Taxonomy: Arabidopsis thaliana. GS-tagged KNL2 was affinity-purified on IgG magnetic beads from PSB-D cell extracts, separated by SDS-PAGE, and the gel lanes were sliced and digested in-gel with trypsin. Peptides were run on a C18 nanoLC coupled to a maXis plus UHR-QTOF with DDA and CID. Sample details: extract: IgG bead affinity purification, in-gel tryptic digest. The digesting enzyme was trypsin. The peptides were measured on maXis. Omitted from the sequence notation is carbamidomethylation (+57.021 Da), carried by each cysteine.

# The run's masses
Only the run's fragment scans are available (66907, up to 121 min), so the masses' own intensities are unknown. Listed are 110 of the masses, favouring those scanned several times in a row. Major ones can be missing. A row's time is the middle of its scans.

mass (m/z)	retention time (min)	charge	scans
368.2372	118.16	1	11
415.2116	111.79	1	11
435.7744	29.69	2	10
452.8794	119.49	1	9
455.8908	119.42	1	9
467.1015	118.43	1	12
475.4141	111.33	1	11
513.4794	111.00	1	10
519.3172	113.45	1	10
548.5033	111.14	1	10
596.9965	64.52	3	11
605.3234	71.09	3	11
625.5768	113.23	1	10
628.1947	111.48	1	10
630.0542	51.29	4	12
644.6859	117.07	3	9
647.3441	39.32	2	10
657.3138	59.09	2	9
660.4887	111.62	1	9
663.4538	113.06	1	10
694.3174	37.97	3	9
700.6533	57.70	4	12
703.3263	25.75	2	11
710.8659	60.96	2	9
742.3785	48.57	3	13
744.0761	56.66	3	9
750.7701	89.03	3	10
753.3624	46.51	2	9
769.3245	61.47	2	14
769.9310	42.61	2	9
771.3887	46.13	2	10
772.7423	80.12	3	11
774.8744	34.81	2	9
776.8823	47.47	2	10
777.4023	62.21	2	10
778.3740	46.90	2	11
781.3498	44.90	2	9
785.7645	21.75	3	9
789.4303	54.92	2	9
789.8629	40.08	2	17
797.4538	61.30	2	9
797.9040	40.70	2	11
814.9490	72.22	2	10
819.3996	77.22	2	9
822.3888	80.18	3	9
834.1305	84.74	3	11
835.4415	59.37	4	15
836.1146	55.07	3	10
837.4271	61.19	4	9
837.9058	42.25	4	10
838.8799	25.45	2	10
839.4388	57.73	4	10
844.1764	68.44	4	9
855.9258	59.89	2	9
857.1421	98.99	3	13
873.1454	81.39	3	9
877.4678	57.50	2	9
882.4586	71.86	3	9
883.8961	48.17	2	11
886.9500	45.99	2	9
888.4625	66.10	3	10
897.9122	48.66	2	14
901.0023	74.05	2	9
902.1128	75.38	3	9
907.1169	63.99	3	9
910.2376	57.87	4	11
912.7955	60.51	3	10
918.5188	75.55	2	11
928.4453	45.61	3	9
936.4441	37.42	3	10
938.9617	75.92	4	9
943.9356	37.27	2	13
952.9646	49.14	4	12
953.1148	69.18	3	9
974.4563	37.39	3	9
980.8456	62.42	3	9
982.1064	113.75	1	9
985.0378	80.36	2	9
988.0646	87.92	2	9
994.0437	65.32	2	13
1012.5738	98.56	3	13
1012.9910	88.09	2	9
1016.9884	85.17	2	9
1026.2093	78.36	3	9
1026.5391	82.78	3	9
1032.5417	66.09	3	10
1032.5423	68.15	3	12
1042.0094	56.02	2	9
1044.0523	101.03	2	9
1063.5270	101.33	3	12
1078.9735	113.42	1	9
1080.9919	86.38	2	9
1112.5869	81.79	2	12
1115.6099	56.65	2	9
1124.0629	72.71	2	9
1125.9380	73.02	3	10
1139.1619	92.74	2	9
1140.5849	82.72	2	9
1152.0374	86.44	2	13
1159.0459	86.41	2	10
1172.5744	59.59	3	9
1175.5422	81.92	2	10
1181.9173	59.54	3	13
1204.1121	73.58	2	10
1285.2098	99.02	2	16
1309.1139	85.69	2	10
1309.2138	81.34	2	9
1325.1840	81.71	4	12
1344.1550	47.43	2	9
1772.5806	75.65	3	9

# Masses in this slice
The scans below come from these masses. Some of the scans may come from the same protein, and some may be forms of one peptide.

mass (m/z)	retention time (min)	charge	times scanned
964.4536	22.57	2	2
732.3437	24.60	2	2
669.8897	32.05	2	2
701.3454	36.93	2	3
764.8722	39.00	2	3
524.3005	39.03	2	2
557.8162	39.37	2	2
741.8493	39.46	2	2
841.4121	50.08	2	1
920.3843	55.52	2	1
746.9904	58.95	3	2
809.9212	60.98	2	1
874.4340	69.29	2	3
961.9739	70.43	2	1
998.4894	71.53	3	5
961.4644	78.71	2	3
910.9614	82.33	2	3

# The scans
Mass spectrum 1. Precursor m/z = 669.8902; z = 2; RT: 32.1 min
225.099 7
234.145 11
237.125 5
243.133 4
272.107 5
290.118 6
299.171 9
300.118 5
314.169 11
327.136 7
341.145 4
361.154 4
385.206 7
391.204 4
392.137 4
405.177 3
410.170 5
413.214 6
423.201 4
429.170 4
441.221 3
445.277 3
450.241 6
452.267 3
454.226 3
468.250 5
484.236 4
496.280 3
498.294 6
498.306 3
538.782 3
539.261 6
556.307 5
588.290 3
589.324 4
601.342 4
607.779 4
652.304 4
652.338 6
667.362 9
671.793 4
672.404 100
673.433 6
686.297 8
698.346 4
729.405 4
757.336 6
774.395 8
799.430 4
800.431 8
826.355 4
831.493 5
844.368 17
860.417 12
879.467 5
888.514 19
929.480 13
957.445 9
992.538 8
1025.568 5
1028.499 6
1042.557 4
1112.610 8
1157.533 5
Peak identities: 234.145: y2, 652.338: b7, 831.493: y8, 888.514: y9, 992.538: b10, 1025.568: y10, 1112.610: y11
Likeliest peptide: LISHGGSLLNLSK (highly likely, 90%)
From: Probable nucleolar protein 5-2 (NOP5-2, Q9MAB3)

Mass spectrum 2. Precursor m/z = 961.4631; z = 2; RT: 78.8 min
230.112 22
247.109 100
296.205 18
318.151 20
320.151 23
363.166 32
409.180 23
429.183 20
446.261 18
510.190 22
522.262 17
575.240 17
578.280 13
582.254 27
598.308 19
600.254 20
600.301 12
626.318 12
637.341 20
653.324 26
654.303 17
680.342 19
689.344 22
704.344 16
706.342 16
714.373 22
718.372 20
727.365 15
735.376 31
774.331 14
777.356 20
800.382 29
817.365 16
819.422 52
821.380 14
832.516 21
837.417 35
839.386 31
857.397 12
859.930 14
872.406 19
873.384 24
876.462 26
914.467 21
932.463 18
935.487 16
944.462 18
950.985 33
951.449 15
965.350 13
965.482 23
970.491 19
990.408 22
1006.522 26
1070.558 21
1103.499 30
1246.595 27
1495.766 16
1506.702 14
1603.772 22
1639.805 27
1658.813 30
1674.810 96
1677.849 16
Peak identities: 247.109: y2, 318.151: y3, 363.166: b3, 575.240: b5-H2O, 706.342: b6, 819.422: b7, 1103.499: y11, 1658.813: b16-NH3
Likeliest peptide: SQFTELISGLGDQDLAPM (more likely than not, 75%) or another sequence or form (less likely, 25%)
From: Probable nucleolar protein 5-2 (NOP5-2, Q9MAB3), if the peptide is right

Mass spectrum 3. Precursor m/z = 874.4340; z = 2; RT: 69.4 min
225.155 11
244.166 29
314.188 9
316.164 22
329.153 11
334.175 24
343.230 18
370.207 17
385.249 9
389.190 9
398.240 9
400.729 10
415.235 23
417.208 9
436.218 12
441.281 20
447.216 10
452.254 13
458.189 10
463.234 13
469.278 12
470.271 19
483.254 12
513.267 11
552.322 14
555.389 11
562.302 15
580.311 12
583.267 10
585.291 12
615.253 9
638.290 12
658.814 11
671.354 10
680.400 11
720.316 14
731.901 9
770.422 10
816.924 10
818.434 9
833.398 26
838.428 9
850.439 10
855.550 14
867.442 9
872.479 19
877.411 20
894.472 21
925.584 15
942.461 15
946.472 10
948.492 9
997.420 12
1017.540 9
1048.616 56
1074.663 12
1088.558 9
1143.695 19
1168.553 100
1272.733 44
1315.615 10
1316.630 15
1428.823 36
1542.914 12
Peak identities: 316.164: b3-H2O, 334.175: b3, 415.235: b4-H2O, 562.302: b5-H2O, 580.311: b5, 942.461: y8, 946.472: b9-H2O, 1168.553: y10, 1315.615: y11, 1316.630: y11 M+1
Likeliest peptide: FVSVFPETGFEDVFK (highly likely, 90%)
From: Uncharacterized protein T1G12.11 (T1G12.11, Q9CA08)

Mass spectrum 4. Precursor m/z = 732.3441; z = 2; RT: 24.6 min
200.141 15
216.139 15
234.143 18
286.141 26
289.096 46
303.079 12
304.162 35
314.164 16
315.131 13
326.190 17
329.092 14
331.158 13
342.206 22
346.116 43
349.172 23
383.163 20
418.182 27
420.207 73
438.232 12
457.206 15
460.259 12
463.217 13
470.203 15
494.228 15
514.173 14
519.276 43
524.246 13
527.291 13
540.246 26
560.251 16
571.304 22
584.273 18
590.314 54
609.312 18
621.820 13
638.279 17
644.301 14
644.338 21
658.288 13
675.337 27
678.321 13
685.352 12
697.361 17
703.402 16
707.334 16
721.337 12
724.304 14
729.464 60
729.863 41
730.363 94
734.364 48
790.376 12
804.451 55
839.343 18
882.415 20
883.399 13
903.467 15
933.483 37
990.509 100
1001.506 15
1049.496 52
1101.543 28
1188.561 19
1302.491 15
Peak identities: 234.143: y2, 286.141: VAD internal, 315.131: QGE internal, 329.092: b3-NH3, 331.158: y3-H2O, 346.116: b3, 349.172: y3, 420.207: y4, 514.173: b5-NH3, 519.276: y5, 590.314: y6, 703.402: y7, 804.451: y8, 933.483: y9, 990.509: y10, 1101.543: y11-NH3
Likeliest peptide: ANCQGETLAVADSK (almost certain, 99%)
From: Probable nucleolar protein 5-2 (NOP5-2, Q9MAB3)

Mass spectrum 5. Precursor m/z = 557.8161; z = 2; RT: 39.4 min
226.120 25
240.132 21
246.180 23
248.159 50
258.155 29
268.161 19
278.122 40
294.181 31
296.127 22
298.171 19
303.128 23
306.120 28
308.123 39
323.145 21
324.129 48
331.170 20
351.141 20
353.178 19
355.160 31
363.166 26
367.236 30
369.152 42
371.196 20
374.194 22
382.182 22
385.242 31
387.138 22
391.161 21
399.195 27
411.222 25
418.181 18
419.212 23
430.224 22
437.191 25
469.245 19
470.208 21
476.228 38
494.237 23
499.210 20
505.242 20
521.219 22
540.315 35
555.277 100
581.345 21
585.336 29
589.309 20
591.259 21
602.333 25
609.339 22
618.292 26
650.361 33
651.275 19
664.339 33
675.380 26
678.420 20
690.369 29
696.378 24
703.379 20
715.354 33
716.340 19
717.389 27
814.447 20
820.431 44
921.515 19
Peak identities: 294.181: y2, 306.120: b3-H2O, 324.129: b3, 411.222: b8++, 419.212: b4-H2O, 476.228: b5-H2O, 494.237: b5, 589.309: b6-H2O, 678.420: y6, 690.369: b7-H2O
Likeliest peptide: EGHLGITLFK (highly likely, 90%)
From: XS domain-containing protein (AN1_LOCUS13693, A0A654F9M3)

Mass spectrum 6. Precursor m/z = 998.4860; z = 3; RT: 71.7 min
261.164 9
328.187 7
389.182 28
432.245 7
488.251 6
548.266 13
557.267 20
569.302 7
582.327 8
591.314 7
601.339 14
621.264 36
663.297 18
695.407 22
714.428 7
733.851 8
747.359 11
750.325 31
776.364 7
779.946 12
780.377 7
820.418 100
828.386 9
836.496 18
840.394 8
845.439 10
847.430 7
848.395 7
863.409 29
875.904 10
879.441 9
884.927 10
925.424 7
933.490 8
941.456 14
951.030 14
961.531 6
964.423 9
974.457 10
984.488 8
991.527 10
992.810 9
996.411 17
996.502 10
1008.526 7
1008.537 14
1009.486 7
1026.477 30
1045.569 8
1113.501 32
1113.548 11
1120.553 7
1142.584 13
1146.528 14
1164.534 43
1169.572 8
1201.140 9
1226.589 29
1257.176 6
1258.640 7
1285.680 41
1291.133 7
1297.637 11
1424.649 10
Peak identities: none made
Likeliest peptide: no reliable match

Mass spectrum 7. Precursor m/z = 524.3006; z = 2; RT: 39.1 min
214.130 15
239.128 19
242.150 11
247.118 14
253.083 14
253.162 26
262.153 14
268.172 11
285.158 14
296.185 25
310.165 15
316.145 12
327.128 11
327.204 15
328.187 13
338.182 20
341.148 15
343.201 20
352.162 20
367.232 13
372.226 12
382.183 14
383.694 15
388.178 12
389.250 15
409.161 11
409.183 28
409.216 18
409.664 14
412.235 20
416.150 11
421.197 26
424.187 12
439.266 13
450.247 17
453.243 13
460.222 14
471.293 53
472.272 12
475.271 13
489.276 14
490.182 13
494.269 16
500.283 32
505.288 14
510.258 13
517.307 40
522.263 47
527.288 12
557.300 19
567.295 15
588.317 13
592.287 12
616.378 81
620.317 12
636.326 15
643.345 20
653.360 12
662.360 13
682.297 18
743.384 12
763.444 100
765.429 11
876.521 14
Peak identities: 285.158: b3, 372.226: y3-NH3, 389.250: y3, 500.283: y4-NH3, 517.307: y4, 616.378: y5, 743.384: b7-NH3, 763.444: y6, 876.521: y7
Likeliest peptide: GNIFVQTLR (almost certain, 99%)
From: Retrovirus-related Pol polyprotein from transposon TNT 1-94-like beta-barrel domain-containing protein (AXX17_At3g22470, A0A178VL57)

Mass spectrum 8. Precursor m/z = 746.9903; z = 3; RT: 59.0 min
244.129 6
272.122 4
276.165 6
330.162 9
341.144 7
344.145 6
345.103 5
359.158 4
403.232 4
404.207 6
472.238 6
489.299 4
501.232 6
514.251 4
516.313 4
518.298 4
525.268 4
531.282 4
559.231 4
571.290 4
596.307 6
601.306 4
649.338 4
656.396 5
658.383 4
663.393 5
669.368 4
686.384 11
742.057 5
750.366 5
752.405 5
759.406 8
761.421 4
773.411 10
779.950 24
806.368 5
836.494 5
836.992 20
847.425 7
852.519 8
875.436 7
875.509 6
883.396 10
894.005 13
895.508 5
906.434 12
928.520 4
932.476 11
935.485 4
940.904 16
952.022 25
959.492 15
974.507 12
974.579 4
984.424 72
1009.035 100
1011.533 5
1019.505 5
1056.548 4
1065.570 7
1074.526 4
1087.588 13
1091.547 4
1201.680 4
Peak identities: 244.129: a3, 272.122: b3, 276.165: y2, 341.144: b4-H2O, 359.158: b4, 686.384: y6, 773.411: y7, 883.396: y14++, 940.904: y15++, 959.492: y8, 984.424: y16++
Likeliest peptide: DGVSDDFDYEHWSPIAETR (highly likely, 90%)
From: Retrovirus-related Pol polyprotein from transposon TNT 1-94-like beta-barrel domain-containing protein (AXX17_At3g22470, A0A178VL57)

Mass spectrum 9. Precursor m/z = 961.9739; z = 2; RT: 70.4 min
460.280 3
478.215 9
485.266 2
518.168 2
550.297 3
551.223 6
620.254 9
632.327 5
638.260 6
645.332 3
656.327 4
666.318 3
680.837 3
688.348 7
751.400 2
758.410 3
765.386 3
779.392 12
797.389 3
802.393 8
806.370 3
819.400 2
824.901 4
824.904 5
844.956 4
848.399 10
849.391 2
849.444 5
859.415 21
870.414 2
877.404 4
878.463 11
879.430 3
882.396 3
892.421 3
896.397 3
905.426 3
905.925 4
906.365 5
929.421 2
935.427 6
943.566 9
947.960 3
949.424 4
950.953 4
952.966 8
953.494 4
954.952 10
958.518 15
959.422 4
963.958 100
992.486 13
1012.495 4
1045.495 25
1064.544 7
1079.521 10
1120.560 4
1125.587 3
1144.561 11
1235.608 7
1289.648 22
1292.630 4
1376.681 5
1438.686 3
Peak identities: 478.215: y4, 485.266: b4, 632.327: b5, 688.348: y6, 751.400: a6, 779.392: b6, 802.393: y7, 859.415: y8, 878.463: b7, 905.426: y15++, 905.925: y15++ M+1, 952.966: precursor-H2O++, 1045.495: y9, 1064.544: b8, 1144.561: y10, 1235.608: b10, 1438.686: y12
Likeliest peptide: IIEEFFVWGNPISDEK (highly likely, 90%)
From: Retrovirus-related Pol polyprotein from transposon TNT 1-94-like beta-barrel domain-containing protein (AXX17_At3g22470, A0A178VL57)

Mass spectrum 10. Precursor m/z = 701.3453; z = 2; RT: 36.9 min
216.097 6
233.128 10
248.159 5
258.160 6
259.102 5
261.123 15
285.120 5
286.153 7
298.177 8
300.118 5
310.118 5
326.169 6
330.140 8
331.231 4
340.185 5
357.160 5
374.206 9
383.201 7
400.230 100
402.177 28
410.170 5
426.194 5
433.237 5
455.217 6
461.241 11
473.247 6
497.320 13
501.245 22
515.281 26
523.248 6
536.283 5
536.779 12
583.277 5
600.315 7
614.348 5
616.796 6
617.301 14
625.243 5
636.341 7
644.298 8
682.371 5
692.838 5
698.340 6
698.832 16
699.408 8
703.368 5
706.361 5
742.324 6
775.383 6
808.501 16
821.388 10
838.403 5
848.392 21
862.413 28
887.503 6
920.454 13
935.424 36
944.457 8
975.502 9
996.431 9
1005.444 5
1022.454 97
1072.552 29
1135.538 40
Peak identities: 216.097: b3, 330.140: b4, 331.231: y3, 410.170: b5-NH3, 523.248: b6-NH3, 536.779: y10++, 692.838: precursor-NH3++, 775.383: y7, 862.413: y8, 975.502: y9, 1072.552: y10
Likeliest peptide: ASGNPLSDDDVIAK (highly likely, 90%)
From: Retrovirus-related Pol polyprotein from transposon TNT 1-94-like beta-barrel domain-containing protein (AXX17_At3g22470, A0A178VL57)

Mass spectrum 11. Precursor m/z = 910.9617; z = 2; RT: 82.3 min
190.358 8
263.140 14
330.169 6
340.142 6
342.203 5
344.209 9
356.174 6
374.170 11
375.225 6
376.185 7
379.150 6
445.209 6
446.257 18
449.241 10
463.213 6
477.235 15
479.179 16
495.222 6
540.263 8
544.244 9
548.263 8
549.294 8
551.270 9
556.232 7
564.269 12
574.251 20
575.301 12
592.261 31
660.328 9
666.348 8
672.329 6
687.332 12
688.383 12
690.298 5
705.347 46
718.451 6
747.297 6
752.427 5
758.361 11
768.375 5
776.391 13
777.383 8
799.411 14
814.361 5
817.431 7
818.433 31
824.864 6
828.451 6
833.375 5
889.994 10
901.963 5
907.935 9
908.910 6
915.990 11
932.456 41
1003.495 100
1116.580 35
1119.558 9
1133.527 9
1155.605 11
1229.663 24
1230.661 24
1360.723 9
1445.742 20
Peak identities: 330.169: SEI internal, 375.225: y3, 376.185: b3, 445.209: b4-H2O, 446.257: y4, 463.213: b4, 477.235: FSEI internal, 479.179: DFSE internal, 564.269: a5, 574.251: b5-H2O, 575.301: y5, 592.261: b5, 687.332: b6-H2O, 688.383: y6, 705.347: b6, 799.411: y7-H2O, 817.431: y7, 818.433: b7, 901.963: precursor-H2O++, 932.456: y8, 1003.495: y9, 1116.580: y10, 1133.527: b10, 1229.663: y11, 1230.661: y11 M+1, 1445.742: y13
Likeliest peptide: LDFSEILADEIEADLK (almost certain, 99%)
From: Probable nucleolar protein 5-2 (NOP5-2, Q9MAB3)

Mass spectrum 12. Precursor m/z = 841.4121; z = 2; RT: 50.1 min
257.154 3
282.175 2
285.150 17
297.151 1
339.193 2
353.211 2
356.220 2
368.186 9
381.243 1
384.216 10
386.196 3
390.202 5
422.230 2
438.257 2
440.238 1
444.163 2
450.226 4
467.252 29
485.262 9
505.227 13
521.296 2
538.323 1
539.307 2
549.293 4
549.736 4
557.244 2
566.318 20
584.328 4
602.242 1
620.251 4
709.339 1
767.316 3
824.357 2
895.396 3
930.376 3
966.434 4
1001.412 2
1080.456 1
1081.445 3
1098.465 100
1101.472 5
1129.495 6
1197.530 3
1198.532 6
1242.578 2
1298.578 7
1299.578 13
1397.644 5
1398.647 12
Peak identities: none made
Likeliest peptide: unknown

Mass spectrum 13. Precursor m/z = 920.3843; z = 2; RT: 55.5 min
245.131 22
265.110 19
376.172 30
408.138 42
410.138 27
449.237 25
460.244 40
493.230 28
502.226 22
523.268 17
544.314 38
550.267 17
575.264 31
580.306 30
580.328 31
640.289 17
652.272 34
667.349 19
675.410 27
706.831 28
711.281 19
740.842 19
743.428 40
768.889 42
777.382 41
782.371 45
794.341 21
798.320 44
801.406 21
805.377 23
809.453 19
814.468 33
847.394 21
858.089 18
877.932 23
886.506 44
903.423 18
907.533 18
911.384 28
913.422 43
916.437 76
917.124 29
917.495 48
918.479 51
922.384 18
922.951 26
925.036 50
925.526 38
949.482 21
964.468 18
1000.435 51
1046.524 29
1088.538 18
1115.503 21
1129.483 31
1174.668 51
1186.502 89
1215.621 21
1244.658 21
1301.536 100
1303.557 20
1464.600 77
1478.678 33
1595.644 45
Peak identities: 245.131: b2, 376.172: b3, 410.138: MYD internal, 493.230: SYLE internal, 580.306: y4, 667.349: y5, 711.281: b6, 782.371: y6, 798.320: y13++, 911.384: precursor-H2O++, 913.422: y7, 1000.435: y8, 1129.483: y9, 1186.502: y10, 1301.536: y11, 1464.600: y12, 1595.644: y13
Likeliest peptide: LMMYDGESMDSYLER (almost certain, 99%)
From: Retrovirus-related Pol polyprotein from transposon TNT 1-94-like beta-barrel domain-containing protein (AXX17_At3g22470, A0A178VL57)

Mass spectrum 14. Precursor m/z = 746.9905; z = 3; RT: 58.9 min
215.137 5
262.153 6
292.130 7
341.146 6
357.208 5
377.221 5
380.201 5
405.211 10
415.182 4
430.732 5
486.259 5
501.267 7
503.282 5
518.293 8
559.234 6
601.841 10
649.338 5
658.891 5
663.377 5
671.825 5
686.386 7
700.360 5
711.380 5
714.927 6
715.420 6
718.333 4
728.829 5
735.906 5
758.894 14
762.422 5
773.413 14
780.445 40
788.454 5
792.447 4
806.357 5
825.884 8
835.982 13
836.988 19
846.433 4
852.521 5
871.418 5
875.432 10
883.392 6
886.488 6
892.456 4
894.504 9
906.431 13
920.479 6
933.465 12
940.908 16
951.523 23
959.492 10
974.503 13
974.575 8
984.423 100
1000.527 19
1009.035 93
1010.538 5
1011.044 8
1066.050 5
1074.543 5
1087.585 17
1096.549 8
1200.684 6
Same precursor as scan 8 and at about the same time. Recurring here: scan 8's y6, y7, y8, y14++, y15++ and y16++.
Peak identities: 341.146: b4-H2O, 405.211: y3, 686.386: y6, 773.413: y7, 825.884: y13++, 883.392: y14++, 940.908: y15++, 959.492: y8, 984.423: y16++, 1096.549: y9
Likeliest peptide: DGVSDDFDYEHWSPIAETR (almost certain, 98%)
From: Retrovirus-related Pol polyprotein from transposon TNT 1-94-like beta-barrel domain-containing protein (AXX17_At3g22470, A0A178VL57)

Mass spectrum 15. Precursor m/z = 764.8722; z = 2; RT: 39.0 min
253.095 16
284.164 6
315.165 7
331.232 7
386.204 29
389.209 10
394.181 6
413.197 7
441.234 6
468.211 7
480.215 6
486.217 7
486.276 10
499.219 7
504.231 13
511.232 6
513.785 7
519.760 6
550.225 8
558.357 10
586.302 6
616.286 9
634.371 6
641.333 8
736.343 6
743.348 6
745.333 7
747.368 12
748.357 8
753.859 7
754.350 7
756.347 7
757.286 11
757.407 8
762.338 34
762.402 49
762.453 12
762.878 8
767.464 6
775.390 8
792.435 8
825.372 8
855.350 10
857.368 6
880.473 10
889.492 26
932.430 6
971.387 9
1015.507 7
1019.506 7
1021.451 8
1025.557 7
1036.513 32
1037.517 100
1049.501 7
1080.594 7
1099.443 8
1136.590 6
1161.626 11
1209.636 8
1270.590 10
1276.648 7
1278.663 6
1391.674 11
Peak identities: 253.095: b2, 331.232: y3, 550.225: b10++, 558.357: y5, 756.347: precursor-NH3++, 757.286: b7, 971.387: b9, 1099.443: b10, 1161.626: y11, 1276.648: y12, 1391.674: y13
Likeliest peptide: HDN[+0.9840]GGFQVDQVALK (highly likely, 85%) or another sequence or form (less likely, 15%)
From: XS domain-containing protein (AN1_LOCUS13693, A0A654F9M3)

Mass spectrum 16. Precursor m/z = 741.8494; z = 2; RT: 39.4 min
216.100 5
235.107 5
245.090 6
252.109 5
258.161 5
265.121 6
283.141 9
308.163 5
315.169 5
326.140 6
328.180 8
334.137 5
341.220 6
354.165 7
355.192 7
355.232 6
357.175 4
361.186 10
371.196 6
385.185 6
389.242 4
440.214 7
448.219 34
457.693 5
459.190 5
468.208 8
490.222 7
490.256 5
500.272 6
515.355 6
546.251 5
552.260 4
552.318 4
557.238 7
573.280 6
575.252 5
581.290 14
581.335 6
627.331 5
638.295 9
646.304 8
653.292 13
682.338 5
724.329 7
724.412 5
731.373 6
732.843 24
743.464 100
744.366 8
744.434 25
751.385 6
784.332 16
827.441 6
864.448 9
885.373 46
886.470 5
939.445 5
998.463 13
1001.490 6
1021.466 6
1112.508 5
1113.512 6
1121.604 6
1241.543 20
Peak identities: 354.165: b3-NH3, 357.175: LEN internal, 361.186: y3, 371.196: b3, 468.208: b4-NH3, 490.222: y4, 581.290: b5-NH3, 653.292: y5, 682.338: b6-NH3, 732.843: precursor-H2O++, 784.332: y6, 885.373: y7, 998.463: y8, 1112.508: y9, 1113.512: y9 M+1, 1241.543: y10
Likeliest peptide: QLENLTMYEGER (almost certain, 99%)
From: Retrovirus-related Pol polyprotein from transposon TNT 1-94-like beta-barrel domain-containing protein (AXX17_At3g22470, A0A178VL57)

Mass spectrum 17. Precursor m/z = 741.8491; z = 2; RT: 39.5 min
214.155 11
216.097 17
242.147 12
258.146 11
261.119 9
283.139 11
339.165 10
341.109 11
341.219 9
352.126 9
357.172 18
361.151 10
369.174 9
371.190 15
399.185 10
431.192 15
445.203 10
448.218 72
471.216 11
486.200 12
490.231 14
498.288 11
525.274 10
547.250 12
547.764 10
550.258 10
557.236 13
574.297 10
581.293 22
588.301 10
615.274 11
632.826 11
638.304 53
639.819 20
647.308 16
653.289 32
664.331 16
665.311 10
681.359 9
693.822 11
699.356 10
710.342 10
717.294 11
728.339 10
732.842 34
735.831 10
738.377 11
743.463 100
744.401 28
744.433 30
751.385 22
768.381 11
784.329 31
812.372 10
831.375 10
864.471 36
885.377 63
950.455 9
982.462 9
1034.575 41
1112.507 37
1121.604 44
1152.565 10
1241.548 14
The same precursor as scan 16 and at about the same time. Shared peaks include that scan's b3, y4, y5, y6, y7, y9 and y10.
Peak identities: 214.155: a2, 242.147: b2, 371.190: b3, 490.231: y4, 581.293: b5-NH3, 653.289: y5, 681.359: b6-H2O, 699.356: b6, 732.842: precursor-H2O++, 784.329: y6, 885.377: y7, 1112.507: y9, 1241.548: y10
Likeliest peptide: QLENLTMYEGER (almost certain, 99%)
From: Retrovirus-related Pol polyprotein from transposon TNT 1-94-like beta-barrel domain-containing protein (AXX17_At3g22470, A0A178VL57)

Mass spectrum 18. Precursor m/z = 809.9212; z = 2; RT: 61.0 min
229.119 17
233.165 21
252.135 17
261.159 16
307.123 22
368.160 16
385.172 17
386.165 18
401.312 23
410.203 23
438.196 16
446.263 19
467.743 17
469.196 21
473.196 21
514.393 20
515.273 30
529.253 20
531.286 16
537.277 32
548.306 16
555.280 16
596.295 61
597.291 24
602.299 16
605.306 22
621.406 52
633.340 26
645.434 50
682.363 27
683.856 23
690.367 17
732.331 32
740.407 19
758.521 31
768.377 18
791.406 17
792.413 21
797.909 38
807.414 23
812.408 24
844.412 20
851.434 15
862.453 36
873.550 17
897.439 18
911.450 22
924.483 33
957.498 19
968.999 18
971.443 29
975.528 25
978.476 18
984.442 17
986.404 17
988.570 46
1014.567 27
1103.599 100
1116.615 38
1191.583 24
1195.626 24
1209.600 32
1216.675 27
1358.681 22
Peak identities: 233.165: a2, 261.159: b2, 690.367: y6, 791.406: y7, 862.453: y8, 911.450: b8-H2O, 975.528: y9, 1195.626: y11, 1358.681: y12
Likeliest peptide: IFYGYLATVTDLDK (highly likely, 90%)
From: XS domain-containing protein (AN1_LOCUS13693, A0A654F9M3)

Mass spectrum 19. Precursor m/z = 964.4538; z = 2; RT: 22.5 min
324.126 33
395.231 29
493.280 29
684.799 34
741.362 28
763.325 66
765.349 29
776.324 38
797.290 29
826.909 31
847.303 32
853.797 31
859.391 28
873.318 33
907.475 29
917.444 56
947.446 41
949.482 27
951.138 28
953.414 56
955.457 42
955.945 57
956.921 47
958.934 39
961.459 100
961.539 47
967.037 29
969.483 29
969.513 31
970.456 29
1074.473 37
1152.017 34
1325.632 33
Peak identities: none made
Likeliest peptide: no peptide assigned

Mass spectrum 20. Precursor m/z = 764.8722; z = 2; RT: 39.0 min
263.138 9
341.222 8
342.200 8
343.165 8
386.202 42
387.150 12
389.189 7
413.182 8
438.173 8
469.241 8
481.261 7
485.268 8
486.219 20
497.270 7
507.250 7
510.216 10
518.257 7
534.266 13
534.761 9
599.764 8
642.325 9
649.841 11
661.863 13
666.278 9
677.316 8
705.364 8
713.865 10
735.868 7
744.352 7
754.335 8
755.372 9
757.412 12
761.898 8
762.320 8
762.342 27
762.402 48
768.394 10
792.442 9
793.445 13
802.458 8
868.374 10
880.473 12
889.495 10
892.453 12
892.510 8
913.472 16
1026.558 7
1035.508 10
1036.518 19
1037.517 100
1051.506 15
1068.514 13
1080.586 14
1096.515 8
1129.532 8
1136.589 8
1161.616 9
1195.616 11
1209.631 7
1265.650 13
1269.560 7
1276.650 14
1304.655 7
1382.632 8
Peak identities: 599.764: b11++, 1161.616: y11, 1269.560: b12, 1276.650: y12, 1382.632: b13
Likeliest peptide: HDN[+0.9840]GGFQVDQVALK (more likely than not, 65%) or another sequence or form (less likely, 35%)
From: XS domain-containing protein (AN1_LOCUS13693, A0A654F9M3), if the peptide is right

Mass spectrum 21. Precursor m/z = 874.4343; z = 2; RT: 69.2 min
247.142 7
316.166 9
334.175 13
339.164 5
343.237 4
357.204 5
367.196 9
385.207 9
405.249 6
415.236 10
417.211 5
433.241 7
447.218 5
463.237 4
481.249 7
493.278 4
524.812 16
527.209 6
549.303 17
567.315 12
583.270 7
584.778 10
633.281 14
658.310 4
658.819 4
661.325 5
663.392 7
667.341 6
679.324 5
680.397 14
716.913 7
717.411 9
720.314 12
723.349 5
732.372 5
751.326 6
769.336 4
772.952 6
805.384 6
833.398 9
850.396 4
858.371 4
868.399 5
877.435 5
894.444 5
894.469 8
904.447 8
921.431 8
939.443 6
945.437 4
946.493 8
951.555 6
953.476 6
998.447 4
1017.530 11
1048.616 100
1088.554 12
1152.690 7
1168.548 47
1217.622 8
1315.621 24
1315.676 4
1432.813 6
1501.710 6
The same precursor as scan 3 and at about the same time. The peaks in common include that scan's b3, y10 and y11.
Peak identities: 247.142: b2, 316.166: b3-H2O, 334.175: b3, 405.249: a4, 415.236: b4-H2O, 433.241: b4, 584.778: y10++, 658.310: y11++, 1168.548: y10, 1315.621: y11, 1501.710: y13
Likeliest peptide: FVSVFPETGFEDVFK (highly likely, 90%)
From: Uncharacterized protein T1G12.11 (T1G12.11, Q9CA08)

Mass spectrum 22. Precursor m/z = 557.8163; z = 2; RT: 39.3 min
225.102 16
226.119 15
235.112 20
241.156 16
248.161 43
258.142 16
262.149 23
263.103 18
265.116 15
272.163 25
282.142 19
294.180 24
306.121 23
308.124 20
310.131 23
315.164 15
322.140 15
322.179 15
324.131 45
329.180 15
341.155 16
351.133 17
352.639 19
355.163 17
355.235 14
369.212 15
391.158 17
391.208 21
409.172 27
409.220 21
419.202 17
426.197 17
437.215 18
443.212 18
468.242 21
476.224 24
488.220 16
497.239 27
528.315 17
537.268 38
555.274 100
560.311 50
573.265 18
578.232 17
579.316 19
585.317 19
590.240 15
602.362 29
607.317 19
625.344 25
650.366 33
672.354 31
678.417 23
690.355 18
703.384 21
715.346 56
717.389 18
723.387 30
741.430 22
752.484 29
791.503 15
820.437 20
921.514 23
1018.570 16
The same precursor as scan 5 and at about the same time. Recurring here: that scan's b3, y2 and y6.
Peak identities: 294.180: y2, 306.121: b3-H2O, 324.131: b3, 409.220: a4, 419.202: b4-H2O, 437.215: b4, 476.224: b5-H2O, 607.317: b6, 678.417: y6, 690.355: b7-H2O, 791.503: y7
Likeliest peptide: EGHLGITLFK (highly likely, 90%)
From: XS domain-containing protein (AN1_LOCUS13693, A0A654F9M3)

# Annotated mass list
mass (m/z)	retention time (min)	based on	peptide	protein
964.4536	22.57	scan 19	unknown	-
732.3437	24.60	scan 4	ANCQGETLAVADSK	NOP5-2
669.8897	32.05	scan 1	LISHGGSLLNLSK	NOP5-2
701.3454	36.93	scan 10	ASGNPLSDDDVIAK	Retrovirus-related Pol polyprotein from transposon TNT 1-94-like beta-barrel domain-containing protein (A0A178VL57)
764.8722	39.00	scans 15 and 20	HDN[+0.9840]GGFQVDQVALK	XS domain-containing protein (A0A654F9M3)
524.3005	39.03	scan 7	GNIFVQTLR	Retrovirus-related Pol polyprotein from transposon TNT 1-94-like beta-barrel domain-containing protein (A0A178VL57)
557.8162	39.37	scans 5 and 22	EGHLGITLFK	XS domain-containing protein (A0A654F9M3)
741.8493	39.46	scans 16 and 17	QLENLTMYEGER	Retrovirus-related Pol polyprotein from transposon TNT 1-94-like beta-barrel domain-containing protein (A0A178VL57)
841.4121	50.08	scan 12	unknown	-
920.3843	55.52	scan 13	LMMYDGESMDSYLER	Retrovirus-related Pol polyprotein from transposon TNT 1-94-like beta-barrel domain-containing protein (A0A178VL57)
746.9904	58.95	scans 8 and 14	DGVSDDFDYEHWSPIAETR	Retrovirus-related Pol polyprotein from transposon TNT 1-94-like beta-barrel domain-containing protein (A0A178VL57)
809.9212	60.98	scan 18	IFYGYLATVTDLDK	XS domain-containing protein (A0A654F9M3)
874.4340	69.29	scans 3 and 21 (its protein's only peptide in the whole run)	FVSVFPETGFEDVFK	T1G12.11 (rests on one peptide)
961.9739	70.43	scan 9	IIEEFFVWGNPISDEK	Retrovirus-related Pol polyprotein from transposon TNT 1-94-like beta-barrel domain-containing protein (A0A178VL57)
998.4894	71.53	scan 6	unknown	-
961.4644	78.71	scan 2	SQFTELISGLGDQDLAPM (uncertain)	NOP5-2, if the peptide is right
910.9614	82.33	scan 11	LDFSEILADEIEADLK	NOP5-2

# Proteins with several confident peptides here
- Scans 1, 4 and 11: 3 peptides of Probable nucleolar protein 5-2 (NOP5-2, Q9MAB3). These scans cover residues 79-92, 219-234 and 297-309 of its 533 residues. Scan 2 may belong here too.
- Scans 5, 15, 18 and 22: 3 peptides of XS domain-containing protein (AN1_LOCUS13693, A0A654F9M3). These scans cover residues 242-255, 409-418 and 477-490 of its 511 residues. Scan 20 may belong here too.
- Scans 7, 8, 9, 10, 13, 14, 16 and 17: 6 peptides of Retrovirus-related Pol polyprotein from transposon TNT 1-94-like beta-barrel domain-containing protein (AXX17_At3g22470, A0A178VL57). These scans cover residues 7-25, 118-129, 140-155, 248-262, 272-285 and 509-517 of its 534 residues.